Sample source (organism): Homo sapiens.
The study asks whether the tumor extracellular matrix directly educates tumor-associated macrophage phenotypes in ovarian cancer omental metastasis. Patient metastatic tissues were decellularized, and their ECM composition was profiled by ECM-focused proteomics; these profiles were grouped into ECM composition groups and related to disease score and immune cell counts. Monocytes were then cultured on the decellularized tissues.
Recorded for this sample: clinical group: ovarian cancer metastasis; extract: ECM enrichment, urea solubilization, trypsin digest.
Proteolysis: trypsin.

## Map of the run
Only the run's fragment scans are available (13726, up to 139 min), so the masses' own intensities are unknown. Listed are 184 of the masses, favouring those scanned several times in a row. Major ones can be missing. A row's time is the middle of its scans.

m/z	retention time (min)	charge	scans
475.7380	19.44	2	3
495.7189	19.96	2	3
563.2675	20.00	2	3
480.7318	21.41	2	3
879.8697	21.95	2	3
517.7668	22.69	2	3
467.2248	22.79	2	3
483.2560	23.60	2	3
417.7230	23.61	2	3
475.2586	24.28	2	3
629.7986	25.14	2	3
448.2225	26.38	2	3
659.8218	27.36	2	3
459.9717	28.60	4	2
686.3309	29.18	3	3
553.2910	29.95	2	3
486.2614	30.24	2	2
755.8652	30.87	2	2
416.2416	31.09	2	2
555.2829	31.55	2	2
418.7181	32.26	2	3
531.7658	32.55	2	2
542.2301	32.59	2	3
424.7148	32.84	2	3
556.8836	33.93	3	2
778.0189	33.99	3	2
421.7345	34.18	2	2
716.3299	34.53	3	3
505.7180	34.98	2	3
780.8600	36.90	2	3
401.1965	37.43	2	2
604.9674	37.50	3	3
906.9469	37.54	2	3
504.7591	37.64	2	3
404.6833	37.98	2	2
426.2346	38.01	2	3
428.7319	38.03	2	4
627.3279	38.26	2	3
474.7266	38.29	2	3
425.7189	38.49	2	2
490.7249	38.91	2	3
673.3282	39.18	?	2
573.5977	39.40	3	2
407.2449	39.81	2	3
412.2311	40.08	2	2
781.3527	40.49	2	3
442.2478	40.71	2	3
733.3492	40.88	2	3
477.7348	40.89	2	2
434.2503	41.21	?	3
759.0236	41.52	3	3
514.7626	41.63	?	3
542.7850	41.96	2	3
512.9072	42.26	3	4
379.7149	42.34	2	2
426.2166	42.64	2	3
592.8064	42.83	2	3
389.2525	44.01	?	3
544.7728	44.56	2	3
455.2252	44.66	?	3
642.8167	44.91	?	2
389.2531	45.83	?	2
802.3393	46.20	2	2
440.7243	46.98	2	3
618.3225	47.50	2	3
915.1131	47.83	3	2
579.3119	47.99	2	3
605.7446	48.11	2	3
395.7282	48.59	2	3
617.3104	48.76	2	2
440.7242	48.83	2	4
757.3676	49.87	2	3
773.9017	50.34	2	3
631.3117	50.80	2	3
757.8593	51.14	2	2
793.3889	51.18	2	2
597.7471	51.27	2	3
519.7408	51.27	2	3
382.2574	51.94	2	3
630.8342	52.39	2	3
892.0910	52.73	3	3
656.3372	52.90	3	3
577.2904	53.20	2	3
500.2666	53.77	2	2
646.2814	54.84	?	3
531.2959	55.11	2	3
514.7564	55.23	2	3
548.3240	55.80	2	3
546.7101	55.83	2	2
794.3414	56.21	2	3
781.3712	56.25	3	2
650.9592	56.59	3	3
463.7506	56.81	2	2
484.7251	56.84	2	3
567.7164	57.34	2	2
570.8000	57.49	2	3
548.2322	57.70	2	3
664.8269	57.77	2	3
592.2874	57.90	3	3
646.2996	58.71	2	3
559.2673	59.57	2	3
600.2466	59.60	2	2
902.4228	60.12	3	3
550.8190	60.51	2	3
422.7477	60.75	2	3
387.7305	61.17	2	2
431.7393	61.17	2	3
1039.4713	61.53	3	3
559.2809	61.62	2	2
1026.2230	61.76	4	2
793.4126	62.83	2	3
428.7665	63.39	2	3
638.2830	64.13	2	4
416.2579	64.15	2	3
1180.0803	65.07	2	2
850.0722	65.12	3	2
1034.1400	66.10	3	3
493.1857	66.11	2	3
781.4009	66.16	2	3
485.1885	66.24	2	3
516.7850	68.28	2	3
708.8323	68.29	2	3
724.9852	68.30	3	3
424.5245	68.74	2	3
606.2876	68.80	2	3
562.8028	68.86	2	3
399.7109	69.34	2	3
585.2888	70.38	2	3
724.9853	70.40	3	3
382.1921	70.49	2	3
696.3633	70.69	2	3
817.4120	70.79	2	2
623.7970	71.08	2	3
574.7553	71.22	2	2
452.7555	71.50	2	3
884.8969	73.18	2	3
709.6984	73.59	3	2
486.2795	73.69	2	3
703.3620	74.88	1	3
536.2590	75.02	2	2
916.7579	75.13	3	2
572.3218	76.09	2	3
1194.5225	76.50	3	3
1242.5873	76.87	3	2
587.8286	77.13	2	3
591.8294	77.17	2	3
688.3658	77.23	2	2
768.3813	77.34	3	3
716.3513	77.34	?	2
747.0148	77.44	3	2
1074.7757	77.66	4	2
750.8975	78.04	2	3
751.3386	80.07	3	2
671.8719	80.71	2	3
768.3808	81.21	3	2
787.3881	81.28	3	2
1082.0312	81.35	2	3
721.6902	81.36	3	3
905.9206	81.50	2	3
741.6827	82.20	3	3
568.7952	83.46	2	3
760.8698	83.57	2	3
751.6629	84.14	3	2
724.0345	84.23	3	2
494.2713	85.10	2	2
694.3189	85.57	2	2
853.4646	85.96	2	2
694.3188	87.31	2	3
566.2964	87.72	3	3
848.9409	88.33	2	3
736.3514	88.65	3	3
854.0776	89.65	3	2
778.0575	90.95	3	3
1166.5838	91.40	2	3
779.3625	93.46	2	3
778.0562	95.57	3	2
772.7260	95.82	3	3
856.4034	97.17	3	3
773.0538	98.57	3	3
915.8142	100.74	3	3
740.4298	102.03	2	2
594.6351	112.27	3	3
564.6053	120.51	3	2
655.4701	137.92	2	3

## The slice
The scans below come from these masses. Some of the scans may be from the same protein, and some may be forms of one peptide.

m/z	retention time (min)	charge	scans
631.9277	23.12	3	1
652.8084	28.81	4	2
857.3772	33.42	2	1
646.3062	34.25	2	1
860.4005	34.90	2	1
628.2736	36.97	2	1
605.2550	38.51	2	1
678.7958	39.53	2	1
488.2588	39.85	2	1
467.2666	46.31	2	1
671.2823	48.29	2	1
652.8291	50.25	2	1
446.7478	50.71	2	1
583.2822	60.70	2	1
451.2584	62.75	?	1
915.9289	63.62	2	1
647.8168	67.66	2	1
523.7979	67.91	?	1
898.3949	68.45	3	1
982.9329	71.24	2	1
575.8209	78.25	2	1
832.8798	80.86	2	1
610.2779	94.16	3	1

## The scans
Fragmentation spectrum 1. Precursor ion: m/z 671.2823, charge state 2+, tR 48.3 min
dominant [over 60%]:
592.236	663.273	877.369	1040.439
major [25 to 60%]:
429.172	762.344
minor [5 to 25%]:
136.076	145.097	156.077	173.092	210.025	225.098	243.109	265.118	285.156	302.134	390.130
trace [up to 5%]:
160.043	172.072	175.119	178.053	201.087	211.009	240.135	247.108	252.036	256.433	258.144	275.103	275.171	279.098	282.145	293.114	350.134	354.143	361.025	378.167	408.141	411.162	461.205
Interpreted peaks:
136.076,immonium Y
145.097,a2
156.077,y1
173.092,b2
201.087,int(AE)
225.098,y2-18
243.109,y2
265.118,int(EY-28)
275.103,int(EY-18)
279.098,int(YD)
293.114,int(EY)
302.134,b3
350.134,int(YGE)
354.143,y3-18
378.167,int(YDV)
390.130,int(EYD-18)
408.141,int(EYD)
411.162,y4-18
429.172,y4
592.236,y5
663.273,y6
762.344,y7
877.369,y8
1040.439,y9
Best candidate: TAEYDVAYGESH
Confidence: almost certain
Alternatives: none

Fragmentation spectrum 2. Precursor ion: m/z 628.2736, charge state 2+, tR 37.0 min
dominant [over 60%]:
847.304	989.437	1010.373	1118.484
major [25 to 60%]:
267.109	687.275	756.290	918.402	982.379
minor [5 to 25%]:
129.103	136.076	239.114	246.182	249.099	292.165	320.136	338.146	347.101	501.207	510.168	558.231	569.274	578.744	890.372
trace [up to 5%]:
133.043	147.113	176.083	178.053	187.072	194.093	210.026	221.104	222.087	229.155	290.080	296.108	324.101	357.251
Interpreted peaks:
133.043,immonium C(cam)
136.076,immonium Y
187.072,int(GE)
229.155,y2-17
239.114,a2
246.182,y2
249.099,b2-18
267.109,b2
290.080,int(EC[Carbamidomethyl])
292.165,int(YK)
296.108,int(C[Carbamidomethyl]Y-28)
320.136,b3-18
324.101,int(C[Carbamidomethyl]Y)
338.146,b3
347.101,int(GEC[Carbamidomethyl])
501.207,b4
510.168,int(YGEC[Carbamidomethyl])
558.231,b5
569.274,y4
687.275,b6
847.304,b7
918.402,y7
982.379,a8
989.437,y8
1010.373,b8
1118.484,y9
Best candidate: HEAYGEC[Carbamidomethyl]YKV
Confidence: almost certain
Alternatives: none

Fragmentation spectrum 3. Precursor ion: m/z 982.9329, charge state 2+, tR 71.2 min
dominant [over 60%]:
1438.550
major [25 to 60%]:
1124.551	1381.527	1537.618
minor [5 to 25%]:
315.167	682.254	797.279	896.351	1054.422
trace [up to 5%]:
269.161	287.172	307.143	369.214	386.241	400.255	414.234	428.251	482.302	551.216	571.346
Interpreted peaks:
287.172,a4
307.143,y2
315.167,b4
400.255,a5
428.251,b5
551.216,y4
682.254,y5
797.279,y6
896.351,y7
1054.422,y9
1381.527,y12
1438.550,y13
1537.618,y14
Best candidate: GSGIIVGPDDSAVDMDEC[Carbamidomethyl]K
Confidence: almost certain
Alternatives: none

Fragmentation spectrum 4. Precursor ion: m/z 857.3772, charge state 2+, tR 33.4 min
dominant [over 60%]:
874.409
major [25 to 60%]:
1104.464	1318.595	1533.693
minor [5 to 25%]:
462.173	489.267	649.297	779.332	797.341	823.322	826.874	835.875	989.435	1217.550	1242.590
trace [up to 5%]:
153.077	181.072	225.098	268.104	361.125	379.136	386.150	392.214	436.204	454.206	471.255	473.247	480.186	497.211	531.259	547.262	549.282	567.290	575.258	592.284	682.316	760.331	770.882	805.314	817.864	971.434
Interpreted peaks:
153.077,a1
181.072,b1
268.104,b2
379.136,b3-17
386.150,int(PQC[Carbamidomethyl])
392.214,y4
471.255,y5-18
480.186,b4-17
489.267,y5
497.211,b4
592.284,b5-18
649.297,y6
760.331,y7-17
823.322,b7-17
874.409,y8
971.434,y9-18
989.435,y9
1104.464,y10
1217.550,y11
1318.595,y12
1533.693,y14
Best candidate: [Carbamyl]-HSQTIDDPQC[Carbamidomethyl]PSGTK
Confidence: highly likely
Alternatives: none

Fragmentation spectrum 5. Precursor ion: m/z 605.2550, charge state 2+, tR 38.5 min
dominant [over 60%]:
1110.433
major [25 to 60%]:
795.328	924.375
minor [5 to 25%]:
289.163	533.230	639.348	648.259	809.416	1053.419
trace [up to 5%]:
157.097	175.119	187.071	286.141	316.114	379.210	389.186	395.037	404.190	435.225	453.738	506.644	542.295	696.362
Interpreted peaks:
157.097,b2
175.119,y1
187.071,int(GE)
286.141,b3
289.163,y2
316.114,int(GEE)
404.190,y3
533.230,y4
648.259,y5
795.328,y6
924.375,y7
1053.419,y8
1110.433,y9
Best candidate: VGEEFDEDNR
Confidence: almost certain
Alternatives: none

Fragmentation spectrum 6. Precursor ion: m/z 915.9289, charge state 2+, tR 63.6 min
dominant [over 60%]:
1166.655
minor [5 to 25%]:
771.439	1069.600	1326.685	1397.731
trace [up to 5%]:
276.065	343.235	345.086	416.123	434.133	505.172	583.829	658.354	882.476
Interpreted peaks:
276.065,b2
343.235,y3
345.086,b3-18
416.123,b4-18
434.133,b4
505.172,b5
583.829,y11^2
658.354,y6
771.439,y7
882.476,y8-17
1069.600,y10
1166.655,y11
1326.685,y12
1397.731,y13
Best candidate: N[Deamidated]C[Carbamidomethyl]SAAC[Carbamidomethyl]PGLQLSNNPVK
Confidence: almost certain
Alternatives: none

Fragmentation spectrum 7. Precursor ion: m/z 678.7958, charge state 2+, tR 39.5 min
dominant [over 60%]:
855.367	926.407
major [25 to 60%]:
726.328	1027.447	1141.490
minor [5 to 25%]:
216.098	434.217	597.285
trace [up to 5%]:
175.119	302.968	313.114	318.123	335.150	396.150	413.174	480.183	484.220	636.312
Interpreted peaks:
175.119,y1
216.098,b2
313.114,b3-17
318.123,y2-17
335.150,y2
413.174,b4-18
434.217,y3
484.220,b5-18
597.285,y4
726.328,y5
855.367,y6
926.407,y7
1027.447,y8
1141.490,y9
Best candidate: TNNTAEEYVC[Carbamidomethyl]R
Confidence: almost certain
Alternatives: none

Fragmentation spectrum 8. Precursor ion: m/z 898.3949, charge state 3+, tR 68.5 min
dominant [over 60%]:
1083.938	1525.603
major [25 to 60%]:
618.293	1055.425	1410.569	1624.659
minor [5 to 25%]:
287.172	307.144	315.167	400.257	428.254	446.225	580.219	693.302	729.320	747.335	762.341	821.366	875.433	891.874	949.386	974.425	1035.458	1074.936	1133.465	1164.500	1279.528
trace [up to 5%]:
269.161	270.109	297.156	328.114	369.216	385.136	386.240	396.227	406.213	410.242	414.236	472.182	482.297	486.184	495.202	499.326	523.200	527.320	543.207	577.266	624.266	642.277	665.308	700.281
Against scan 3, this peptide measures about 728.31 Da heavier. The peaks in common include scan 3's b4, b5 and y2. Moved by the same mass: scan 3's y4 to 1279.528 (y10 here), y5 to 1410.569 (y11 here), y6 to 1525.603 (y12 here), y7 to 1624.659 (y13 here).
Interpreted peaks:
270.109,int(GPD)
287.172,a4
297.156,b4-18
307.144,y2
315.167,b4
328.114,int(PDD)
385.136,int(GPDD)
400.257,a5
406.213,y3
410.242,b5-18
428.254,b5
486.184,int(PDDSA)
499.326,a6
527.320,b6
618.293,y5
729.320,y6-18
747.335,y6
875.433,y7
891.874,y15^2
949.386,y16^2
1035.458,y8
1055.425,y18^2
1074.936,y19-18^2
1083.938,y19^2
1133.465,y20^2
1164.500,y9
1279.528,y10
1410.569,y11
1525.603,y12
1624.659,y13
Best candidate: GSGIIVGPDDSAVDMDEC[Carbamidomethyl]KEPDVC[Carbamidomethyl]K
Confidence: almost certain
Alternatives: none

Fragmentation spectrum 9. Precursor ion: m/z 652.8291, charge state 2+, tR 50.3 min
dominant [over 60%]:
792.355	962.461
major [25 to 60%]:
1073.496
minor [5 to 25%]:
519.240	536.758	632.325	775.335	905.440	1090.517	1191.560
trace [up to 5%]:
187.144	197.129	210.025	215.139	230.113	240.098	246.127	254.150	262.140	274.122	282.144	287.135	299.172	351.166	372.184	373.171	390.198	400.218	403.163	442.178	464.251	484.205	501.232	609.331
Interpreted peaks:
187.144,a2
197.129,b2-18
215.139,b2
230.113,int(TQ)
246.127,int(IC[Carbamidomethyl]-28)
262.140,y2
274.122,int(IC[Carbamidomethyl])
287.135,int(TQG)
299.172,int(QGI)
372.184,y3-18
373.171,y3-17
390.198,y3
400.218,b4
403.163,int(C[Carbamidomethyl]LE)
501.232,y4-18
519.240,y4
536.758,y9-18^2
632.325,y5
775.335,y6-17
792.355,y6
905.440,y7
962.461,y8
1073.496,y9-17
1090.517,y9
1191.560,y10
Best candidate: LTQGIC[Carbamidomethyl]LEQN[Deamidated]K
Confidence: highly likely
Alternatives: none

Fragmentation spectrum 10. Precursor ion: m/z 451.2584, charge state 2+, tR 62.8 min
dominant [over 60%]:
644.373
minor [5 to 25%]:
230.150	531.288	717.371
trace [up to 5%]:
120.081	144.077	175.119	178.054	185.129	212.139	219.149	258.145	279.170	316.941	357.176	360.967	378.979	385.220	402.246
Interpreted peaks:
175.119,y1
230.150,a2
258.145,b2
357.176,int(EVQ)
385.220,y3-17
402.246,y3
531.288,y4
644.373,y5
Best candidate: KELEVQR
Confidence: about even
Alternatives: KEIEVQR [about even]; EKLDQLR [less likely]

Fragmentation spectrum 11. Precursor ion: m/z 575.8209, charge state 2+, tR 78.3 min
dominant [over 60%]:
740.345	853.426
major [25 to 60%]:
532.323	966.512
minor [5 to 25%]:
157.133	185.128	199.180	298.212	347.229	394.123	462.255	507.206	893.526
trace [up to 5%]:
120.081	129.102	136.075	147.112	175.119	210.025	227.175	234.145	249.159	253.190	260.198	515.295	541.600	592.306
Interpreted peaks:
129.102,y1-18
136.075,immonium Y
147.112,y1
157.133,a2
185.128,b2
199.180,int(LI-28)
227.175,int(LI)
234.145,y2
298.212,b3
347.229,y3
394.123,int(YDD)
462.255,y4
507.206,int(IYDD)
740.345,y6
853.426,y7
966.512,y8
Best candidate: ALIIYDDLSK
Confidence: almost certain
Alternatives: none

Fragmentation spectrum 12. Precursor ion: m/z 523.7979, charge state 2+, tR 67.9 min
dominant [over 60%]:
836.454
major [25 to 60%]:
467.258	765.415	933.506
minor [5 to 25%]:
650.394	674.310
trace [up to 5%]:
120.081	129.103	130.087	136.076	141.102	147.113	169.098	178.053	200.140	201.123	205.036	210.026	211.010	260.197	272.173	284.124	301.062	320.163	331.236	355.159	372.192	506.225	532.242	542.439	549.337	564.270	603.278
Interpreted peaks:
120.081,immonium F
129.103,y1-18
130.087,y1-17
141.102,int(PA-28)
147.113,y1
169.098,int(PA)
260.197,y2
284.124,int(PAD)
320.163,int(TFA)
331.236,y3
467.258,y9^2
532.242,int(PADTF)
549.337,y5
603.278,int(PADTFA)
650.394,y6
765.415,y7
836.454,y8
933.506,y9
Best candidate: IPADTFAALK
Confidence: almost certain
Alternatives: none

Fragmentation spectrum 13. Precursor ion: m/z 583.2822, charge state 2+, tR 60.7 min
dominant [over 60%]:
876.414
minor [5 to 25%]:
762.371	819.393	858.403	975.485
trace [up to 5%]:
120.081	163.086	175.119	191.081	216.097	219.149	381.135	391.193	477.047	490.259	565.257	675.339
Interpreted peaks:
120.081,immonium F
163.086,a1
175.119,y1
191.081,b1
391.193,y3
490.259,y4
675.339,y6
762.371,y7
819.393,y8
858.403,y9-18
876.414,y9
975.485,y10
Best candidate: [Carbamyl]-FVGGSGQVSER
Confidence: highly likely
Alternatives: none

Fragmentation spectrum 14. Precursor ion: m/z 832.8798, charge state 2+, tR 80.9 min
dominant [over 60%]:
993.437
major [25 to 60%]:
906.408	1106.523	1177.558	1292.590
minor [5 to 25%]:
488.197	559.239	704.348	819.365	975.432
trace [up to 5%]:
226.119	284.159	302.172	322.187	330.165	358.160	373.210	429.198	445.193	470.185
Interpreted peaks:
226.119,b2-18
322.187,y2
358.160,int(LED)
429.198,int(LEDA)
445.193,y8-17^2
470.185,b4-18
488.197,b4
559.239,b5
704.348,y6
819.365,y7
906.408,y8
975.432,y9-18
993.437,y9
1106.523,y10
1177.558,y11
1292.590,y12
Best candidate: [Carbamyl]-SLEDALSSDTSGHFR
Confidence: highly likely
Alternatives: none

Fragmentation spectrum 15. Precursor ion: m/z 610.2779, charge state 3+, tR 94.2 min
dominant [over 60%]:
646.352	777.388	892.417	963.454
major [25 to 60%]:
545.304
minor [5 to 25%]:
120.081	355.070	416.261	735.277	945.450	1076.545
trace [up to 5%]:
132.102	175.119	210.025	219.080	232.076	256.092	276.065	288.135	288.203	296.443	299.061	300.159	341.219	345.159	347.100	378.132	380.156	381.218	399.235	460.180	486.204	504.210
Interpreted peaks:
120.081,immonium F
175.119,y1
232.076,int(C[Carbamidomethyl]A)
276.065,int(DC[Carbamidomethyl])
288.135,b3-18
288.203,y2
345.159,int(C[Carbamidomethyl]AL)
347.100,int(DC[Carbamidomethyl]A)
399.235,y3-17
416.261,y3
504.210,b5-18
545.304,y4
646.352,y5
735.277,b7-18
777.388,y6
892.417,y7
945.450,y8-18
963.454,y8
1076.545,y9
Best candidate: GTFTDC[Carbamidomethyl]ALAN[Deamidated]MTEQIR
Confidence: almost certain
Alternatives: none

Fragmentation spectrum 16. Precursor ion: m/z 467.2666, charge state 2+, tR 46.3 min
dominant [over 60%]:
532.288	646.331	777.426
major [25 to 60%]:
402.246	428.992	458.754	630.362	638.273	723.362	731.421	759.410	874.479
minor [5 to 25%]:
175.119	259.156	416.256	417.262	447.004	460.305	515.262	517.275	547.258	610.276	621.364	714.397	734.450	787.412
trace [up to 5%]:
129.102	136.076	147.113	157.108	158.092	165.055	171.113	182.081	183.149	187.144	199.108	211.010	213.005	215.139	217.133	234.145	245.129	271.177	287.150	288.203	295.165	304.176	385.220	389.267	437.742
Interpreted peaks:
157.108,y1-18
158.092,y1-17
175.119,y1
271.177,y2-17
287.150,b2-17
288.203,y2
304.176,b2
385.220,y3-17
389.267,a3
402.246,y3
417.262,b3
458.754,prec-17^2
515.262,b4-17
517.275,y4
532.288,b4
630.362,y5
646.331,b5
731.421,a6
759.410,b6
777.426,y6
Best candidate: RFIDNLR
Confidence: almost certain
Alternatives: none

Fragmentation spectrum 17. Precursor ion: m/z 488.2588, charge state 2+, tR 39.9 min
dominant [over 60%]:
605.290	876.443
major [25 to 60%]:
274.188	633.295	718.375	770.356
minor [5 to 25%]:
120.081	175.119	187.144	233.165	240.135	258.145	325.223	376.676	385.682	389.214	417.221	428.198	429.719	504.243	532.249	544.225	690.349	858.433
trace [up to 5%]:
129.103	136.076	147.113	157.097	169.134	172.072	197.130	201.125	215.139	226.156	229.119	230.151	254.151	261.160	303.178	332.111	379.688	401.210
Interpreted peaks:
129.103,a2
157.097,b2
175.119,y1
187.144,int(TI-28)
197.130,int(TI-18)
215.139,int(TI)
230.151,a3
240.135,b3-18
258.145,b3
274.188,y2
332.111,int(TDD)
389.214,y3
401.210,y7-18^2
429.719,y8-18^2
504.243,y4
605.290,y5
718.375,y6
858.433,y8-18
876.443,y8
Best candidate: VGTITDDVR
Confidence: almost certain
Alternatives: none

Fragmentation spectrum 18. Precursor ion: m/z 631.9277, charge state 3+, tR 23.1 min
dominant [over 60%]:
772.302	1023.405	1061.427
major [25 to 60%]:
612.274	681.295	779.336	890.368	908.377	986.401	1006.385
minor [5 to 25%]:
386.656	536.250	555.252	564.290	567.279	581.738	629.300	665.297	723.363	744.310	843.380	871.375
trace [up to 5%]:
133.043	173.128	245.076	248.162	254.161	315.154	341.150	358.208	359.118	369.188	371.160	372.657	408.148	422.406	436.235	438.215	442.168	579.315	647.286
Interpreted peaks:
133.043,immonium C(cam)
245.076,int(DE)
248.162,y2
254.161,b2
358.208,y3-18
359.118,int(DEN)
369.188,b3
386.656,b7^2
536.250,y4
555.252,b5
612.274,b6
647.286,y5-18
665.297,y5
744.310,a7
772.302,b7
779.336,y6
843.380,a8
871.375,b8
890.368,y7-18
908.377,y7
986.401,b9
1006.385,y8-17
1023.405,y8
Best candidate: RPDGEGC[Carbamidomethyl]VDENEC[Carbamidomethyl]QTK
Confidence: almost certain
Alternatives: none

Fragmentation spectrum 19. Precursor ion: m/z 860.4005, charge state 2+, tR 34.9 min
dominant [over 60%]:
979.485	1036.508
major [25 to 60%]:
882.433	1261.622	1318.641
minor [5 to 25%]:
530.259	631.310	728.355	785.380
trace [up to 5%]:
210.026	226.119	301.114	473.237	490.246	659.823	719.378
Interpreted peaks:
226.119,int(PQ)
301.114,b3
473.237,y5
490.246,y11^2
530.259,y6
631.310,y7
659.823,y15^2
728.355,y8
785.380,y9
882.433,y10
979.485,y11
1036.508,y12
1261.622,y14
1318.641,y15
Best candidate: NGETGPQGPPGPTGPGGDK
Confidence: almost certain
Alternatives: none

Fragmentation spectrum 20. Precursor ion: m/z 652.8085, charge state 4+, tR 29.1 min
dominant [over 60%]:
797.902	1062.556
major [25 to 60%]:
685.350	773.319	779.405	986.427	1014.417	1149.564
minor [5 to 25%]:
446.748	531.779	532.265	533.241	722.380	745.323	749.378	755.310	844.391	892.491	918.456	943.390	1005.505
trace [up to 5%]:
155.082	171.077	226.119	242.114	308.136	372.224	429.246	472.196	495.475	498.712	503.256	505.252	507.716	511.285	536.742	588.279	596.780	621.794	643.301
Interpreted peaks:
155.082,int(PG)
171.077,int(P[Oxidation]G)
226.119,int(GAP)
242.114,int(P[Oxidation]GA)
308.136,int(P[Oxidation]GH)
372.224,y4
429.246,y5
446.748,y10^2
472.196,b10^2
498.712,b11-18^2
507.716,b11^2
511.285,y6-17
531.779,y12^2
532.265,y18^3
685.350,y15^2
745.323,a8
749.378,y17^2
755.310,b8-18
773.319,b8
797.902,y18^2
892.491,y10
918.456,y21^2
943.390,b10
986.427,a11
1014.417,b11
1062.556,y12
Best candidate: GDRGENGSP[Oxidation]GAPGAP[Oxidation]GHP[Oxidation]GPP[Oxidation]GPVGPAGK
Confidence: less likely
Alternatives: none

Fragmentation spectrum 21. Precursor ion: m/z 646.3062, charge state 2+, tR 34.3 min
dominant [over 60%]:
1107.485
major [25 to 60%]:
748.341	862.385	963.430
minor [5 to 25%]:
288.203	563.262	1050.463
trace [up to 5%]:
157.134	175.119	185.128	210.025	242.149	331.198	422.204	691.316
Interpreted peaks:
157.134,a2
175.119,y1
185.128,b2
242.149,b3
288.203,y2
563.262,y4
691.316,y5
748.341,y6
862.385,y7
963.430,y8
1050.463,y9
1107.485,y10
Best candidate: ALGSTNGQC[Carbamidomethyl]DIR
Confidence: almost certain
Alternatives: none

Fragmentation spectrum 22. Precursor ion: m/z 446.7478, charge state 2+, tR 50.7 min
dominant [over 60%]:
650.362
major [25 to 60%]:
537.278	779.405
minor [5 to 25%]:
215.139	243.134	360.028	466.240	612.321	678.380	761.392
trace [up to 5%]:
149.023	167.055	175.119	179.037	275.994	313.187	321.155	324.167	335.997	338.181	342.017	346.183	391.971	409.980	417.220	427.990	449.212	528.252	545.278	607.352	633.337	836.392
Interpreted peaks:
175.119,y1
215.139,a2
243.134,b2
313.187,int(LAQ)
321.155,y2-17
338.181,y2
449.212,y3-17
466.240,y3
537.278,y4
633.337,y5-17
650.362,y5
761.392,y6-18
779.405,y6
Best candidate: LELAQYR
Confidence: almost certain
Alternatives: none

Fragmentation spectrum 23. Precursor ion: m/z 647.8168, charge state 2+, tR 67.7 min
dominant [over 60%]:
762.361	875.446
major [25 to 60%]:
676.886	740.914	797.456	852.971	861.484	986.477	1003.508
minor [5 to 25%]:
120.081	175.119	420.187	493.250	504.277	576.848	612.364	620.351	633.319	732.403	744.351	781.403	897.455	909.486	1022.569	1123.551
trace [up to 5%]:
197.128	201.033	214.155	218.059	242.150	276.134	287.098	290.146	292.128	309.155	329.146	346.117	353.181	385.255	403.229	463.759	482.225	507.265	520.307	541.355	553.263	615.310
Interpreted peaks:
120.081,immonium F
175.119,y1
214.155,int(QI-28)
242.150,int(QI)
276.134,int(FQ)
290.146,y2
292.128,b3
403.229,y3
420.187,b4
493.250,y8-18^2
504.277,y4
615.310,y5-18
633.319,y5
744.351,y6-18
762.361,y6
875.446,y7
986.477,y8-17
1003.508,y8
Best candidate: SGFQIEETIDR
Confidence: almost certain
Alternatives: none

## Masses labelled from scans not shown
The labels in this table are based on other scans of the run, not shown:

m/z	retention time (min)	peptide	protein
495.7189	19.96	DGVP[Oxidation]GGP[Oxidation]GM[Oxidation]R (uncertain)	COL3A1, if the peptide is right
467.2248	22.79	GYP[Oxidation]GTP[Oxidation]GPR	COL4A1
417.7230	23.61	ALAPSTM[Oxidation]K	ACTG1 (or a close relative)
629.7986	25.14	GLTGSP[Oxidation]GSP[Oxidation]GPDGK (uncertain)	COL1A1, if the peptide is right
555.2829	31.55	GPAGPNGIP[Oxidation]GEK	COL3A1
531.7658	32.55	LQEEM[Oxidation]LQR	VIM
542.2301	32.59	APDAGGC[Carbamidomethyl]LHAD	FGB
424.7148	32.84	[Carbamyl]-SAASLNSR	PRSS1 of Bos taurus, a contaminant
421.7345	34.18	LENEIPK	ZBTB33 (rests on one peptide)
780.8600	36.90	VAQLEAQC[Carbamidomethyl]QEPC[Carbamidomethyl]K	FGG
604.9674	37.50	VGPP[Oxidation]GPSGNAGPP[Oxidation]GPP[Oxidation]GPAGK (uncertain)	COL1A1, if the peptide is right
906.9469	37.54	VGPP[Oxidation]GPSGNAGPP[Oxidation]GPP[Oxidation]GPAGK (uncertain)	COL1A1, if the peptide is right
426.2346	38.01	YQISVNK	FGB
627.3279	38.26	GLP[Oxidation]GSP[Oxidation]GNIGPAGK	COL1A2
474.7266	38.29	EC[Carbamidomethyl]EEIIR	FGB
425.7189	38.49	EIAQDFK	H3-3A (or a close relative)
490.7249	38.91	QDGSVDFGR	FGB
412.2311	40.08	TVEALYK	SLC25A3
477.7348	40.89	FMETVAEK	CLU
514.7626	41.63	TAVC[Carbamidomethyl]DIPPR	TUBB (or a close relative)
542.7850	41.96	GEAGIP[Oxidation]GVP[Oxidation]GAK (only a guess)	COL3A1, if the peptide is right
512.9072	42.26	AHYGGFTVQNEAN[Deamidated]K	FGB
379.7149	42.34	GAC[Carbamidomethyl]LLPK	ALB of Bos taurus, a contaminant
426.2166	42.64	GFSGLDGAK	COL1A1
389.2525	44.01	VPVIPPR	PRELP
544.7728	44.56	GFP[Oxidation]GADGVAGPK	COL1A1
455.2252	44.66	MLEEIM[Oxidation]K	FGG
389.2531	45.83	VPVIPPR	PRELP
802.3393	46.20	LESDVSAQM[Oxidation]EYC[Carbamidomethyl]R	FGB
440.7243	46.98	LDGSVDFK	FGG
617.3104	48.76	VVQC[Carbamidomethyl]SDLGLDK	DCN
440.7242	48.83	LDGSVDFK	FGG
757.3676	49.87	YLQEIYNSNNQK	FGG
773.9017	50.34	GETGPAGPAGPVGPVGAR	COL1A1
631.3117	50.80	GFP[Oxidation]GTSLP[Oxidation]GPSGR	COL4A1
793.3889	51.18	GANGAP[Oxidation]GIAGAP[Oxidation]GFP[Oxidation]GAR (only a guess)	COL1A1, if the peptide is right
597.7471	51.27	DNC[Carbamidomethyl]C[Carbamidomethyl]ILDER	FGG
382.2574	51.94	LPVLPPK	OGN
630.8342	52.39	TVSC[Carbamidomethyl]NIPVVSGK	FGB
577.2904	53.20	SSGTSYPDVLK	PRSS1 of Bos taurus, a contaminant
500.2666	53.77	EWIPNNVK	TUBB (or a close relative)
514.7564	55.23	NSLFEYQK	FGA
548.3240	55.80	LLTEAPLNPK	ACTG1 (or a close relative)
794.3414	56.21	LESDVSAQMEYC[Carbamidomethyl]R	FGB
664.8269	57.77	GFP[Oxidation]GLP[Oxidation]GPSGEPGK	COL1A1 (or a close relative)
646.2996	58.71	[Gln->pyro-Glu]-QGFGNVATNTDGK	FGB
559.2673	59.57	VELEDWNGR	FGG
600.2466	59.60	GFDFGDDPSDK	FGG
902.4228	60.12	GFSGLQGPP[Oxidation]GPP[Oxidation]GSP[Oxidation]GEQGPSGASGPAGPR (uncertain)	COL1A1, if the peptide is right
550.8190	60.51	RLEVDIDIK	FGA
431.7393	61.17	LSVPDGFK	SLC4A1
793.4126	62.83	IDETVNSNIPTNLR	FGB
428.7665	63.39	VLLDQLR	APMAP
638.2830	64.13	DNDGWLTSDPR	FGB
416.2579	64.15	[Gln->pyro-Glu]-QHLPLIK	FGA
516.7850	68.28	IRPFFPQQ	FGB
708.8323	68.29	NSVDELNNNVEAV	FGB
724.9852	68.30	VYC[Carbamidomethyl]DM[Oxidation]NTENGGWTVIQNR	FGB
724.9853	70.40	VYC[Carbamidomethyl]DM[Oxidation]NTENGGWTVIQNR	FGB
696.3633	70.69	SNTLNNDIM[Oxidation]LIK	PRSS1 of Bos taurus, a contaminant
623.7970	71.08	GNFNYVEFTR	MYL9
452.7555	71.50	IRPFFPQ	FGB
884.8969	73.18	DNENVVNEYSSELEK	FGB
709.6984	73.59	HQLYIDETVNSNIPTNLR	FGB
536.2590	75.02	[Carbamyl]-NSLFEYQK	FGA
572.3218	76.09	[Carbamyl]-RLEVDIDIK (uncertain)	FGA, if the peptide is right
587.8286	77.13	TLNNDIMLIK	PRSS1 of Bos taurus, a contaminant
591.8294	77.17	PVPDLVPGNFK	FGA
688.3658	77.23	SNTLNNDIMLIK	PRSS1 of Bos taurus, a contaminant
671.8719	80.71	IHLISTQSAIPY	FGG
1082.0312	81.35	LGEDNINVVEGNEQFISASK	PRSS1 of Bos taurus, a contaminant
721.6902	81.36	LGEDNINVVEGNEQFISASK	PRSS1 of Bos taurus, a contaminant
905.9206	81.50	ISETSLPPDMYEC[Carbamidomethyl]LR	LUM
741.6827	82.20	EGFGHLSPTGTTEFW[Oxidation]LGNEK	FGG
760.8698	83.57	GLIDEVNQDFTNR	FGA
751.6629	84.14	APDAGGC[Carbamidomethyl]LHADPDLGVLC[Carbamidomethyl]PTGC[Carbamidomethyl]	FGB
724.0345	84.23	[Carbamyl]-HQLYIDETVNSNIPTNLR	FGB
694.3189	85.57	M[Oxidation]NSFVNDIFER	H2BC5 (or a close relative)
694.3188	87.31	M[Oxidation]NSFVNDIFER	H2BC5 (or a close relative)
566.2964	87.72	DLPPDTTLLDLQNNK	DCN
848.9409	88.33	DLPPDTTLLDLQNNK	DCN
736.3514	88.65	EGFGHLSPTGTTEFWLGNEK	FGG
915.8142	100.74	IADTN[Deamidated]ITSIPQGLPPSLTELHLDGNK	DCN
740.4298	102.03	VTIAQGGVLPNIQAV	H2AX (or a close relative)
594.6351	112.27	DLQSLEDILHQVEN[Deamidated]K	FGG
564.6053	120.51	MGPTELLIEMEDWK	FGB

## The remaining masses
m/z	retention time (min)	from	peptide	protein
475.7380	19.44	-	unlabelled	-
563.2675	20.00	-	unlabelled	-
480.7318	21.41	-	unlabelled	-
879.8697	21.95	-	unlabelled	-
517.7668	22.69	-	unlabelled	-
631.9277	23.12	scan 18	RPDGEGC[Carbamidomethyl]VDENEC[Carbamidomethyl]QTK	FBN1
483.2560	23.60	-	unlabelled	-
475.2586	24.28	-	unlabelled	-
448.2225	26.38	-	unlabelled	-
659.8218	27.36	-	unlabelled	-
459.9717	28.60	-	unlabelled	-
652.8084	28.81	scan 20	GDRGENGSP[Oxidation]GAPGAP[Oxidation]GHP[Oxidation]GPP[Oxidation]GPVGPAGK (only a guess)	COL3A1, if the peptide is right
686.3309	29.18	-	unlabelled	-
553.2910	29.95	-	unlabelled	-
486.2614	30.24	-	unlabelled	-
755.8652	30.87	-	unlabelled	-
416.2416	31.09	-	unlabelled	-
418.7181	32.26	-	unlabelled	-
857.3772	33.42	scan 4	[Carbamyl]-HSQTIDDPQC[Carbamidomethyl]PSGTK	COL4A1
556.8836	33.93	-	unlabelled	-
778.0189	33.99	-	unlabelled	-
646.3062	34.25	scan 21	ALGSTNGQC[Carbamidomethyl]DIR	LAMC1
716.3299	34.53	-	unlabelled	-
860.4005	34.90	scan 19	NGETGPQGPPGPTGPGGDK	COL3A1
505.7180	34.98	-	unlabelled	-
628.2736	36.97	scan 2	HEAYGEC[Carbamidomethyl]YKV	COL6A2
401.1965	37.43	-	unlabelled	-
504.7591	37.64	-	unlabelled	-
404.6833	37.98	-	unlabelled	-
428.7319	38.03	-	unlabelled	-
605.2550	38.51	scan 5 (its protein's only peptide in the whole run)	VGEEFDEDNR	RBP7 (rests on one peptide)
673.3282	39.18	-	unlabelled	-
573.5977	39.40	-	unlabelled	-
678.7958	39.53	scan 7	TNNTAEEYVC[Carbamidomethyl]R	TGM2
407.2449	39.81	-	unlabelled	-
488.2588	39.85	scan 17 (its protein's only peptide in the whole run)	VGTITDDVR	RPL18 (rests on one peptide)
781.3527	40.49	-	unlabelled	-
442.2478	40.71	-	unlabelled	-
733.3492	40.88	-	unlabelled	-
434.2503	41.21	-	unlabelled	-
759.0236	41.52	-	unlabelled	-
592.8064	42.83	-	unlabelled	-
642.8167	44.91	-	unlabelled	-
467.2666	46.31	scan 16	RFIDNLR	COL6A1
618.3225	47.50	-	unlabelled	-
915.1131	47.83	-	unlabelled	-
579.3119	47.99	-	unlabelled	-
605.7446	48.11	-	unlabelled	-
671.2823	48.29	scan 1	TAEYDVAYGESH	COL6A1
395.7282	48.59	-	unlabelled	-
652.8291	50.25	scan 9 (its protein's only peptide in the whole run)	LTQGIC[Carbamidomethyl]LEQN[Deamidated]K	CD34 (rests on one peptide)
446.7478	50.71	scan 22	LELAQYR	ATP5F1A
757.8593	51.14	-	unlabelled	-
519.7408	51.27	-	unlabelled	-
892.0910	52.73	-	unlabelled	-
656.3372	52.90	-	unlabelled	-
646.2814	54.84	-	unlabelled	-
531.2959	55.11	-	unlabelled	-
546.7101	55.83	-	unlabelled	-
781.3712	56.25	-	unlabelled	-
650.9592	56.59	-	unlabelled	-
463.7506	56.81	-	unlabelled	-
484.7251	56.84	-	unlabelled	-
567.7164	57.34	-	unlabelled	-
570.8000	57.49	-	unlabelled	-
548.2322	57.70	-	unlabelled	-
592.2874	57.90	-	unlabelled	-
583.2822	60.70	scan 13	[Carbamyl]-FVGGSGQVSER	MAOA (or a close relative)
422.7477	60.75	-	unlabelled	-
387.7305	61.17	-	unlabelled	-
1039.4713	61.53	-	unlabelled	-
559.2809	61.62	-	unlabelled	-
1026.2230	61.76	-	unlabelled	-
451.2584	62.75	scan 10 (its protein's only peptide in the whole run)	KELEVQR (only a guess)	AGBL4 (or a close relative), if the peptide is right (rests on one peptide)
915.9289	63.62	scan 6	N[Deamidated]C[Carbamidomethyl]SAAC[Carbamidomethyl]PGLQLSNNPVK	ITGB2
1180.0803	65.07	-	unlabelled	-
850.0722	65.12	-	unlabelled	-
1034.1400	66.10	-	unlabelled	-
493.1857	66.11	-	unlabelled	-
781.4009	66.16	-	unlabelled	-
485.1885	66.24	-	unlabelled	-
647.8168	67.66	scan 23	SGFQIEETIDR	ANXA5
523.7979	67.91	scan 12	IPADTFAALK	IQGAP1
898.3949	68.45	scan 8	GSGIIVGPDDSAVDMDEC[Carbamidomethyl]KEPDVC[Carbamidomethyl]K	FBN1
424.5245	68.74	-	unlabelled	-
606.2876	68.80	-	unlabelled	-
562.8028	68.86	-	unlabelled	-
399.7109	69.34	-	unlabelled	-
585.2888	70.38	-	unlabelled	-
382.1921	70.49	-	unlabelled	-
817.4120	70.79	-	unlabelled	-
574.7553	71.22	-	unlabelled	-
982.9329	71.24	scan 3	GSGIIVGPDDSAVDMDEC[Carbamidomethyl]K	FBN1
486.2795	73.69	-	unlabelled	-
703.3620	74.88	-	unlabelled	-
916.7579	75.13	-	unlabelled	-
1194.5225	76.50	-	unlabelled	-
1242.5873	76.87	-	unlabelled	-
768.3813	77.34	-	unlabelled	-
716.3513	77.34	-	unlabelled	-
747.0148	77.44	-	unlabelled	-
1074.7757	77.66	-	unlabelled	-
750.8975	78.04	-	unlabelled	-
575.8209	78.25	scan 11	ALIIYDDLSK	ATP5F1A
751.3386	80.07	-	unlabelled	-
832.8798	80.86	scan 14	[Carbamyl]-SLEDALSSDTSGHFR	ANXA6
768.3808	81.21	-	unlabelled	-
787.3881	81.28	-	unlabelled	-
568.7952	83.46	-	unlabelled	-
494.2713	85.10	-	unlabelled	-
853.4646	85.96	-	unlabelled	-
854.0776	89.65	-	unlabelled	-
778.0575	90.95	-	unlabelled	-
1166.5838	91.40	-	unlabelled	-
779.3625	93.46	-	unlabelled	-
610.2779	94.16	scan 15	GTFTDC[Carbamidomethyl]ALAN[Deamidated]MTEQIR	COL6A2
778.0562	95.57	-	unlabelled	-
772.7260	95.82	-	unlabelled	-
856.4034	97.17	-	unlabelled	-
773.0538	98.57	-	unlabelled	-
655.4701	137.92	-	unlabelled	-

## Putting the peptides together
- Scans 1 and 16: 2 peptides of Collagen alpha-1(VI) chain (COL6A1, P12109). These scans cover residues 68-74 and 991-1002 of its 1028 residues.
- Scans 2 and 15: 2 peptides of Collagen alpha-2(VI) chain (COL6A2, P12110). These scans cover residues 131-146 and 240-249 of its 1019 residues.
- Scans 3, 8 and 18: 3 peptides of Fibrillin-1 (FBN1, P35555). These scans cover residues 2114-2138 and 2283-2298 of its 2871 residues.
- Scans 11 and 22: 2 peptides of ATP synthase F(1) complex subunit alpha, mitochondrial (ATP5F1A, P25705). These scans cover residues 307-316 and 435-441 of its 553 residues.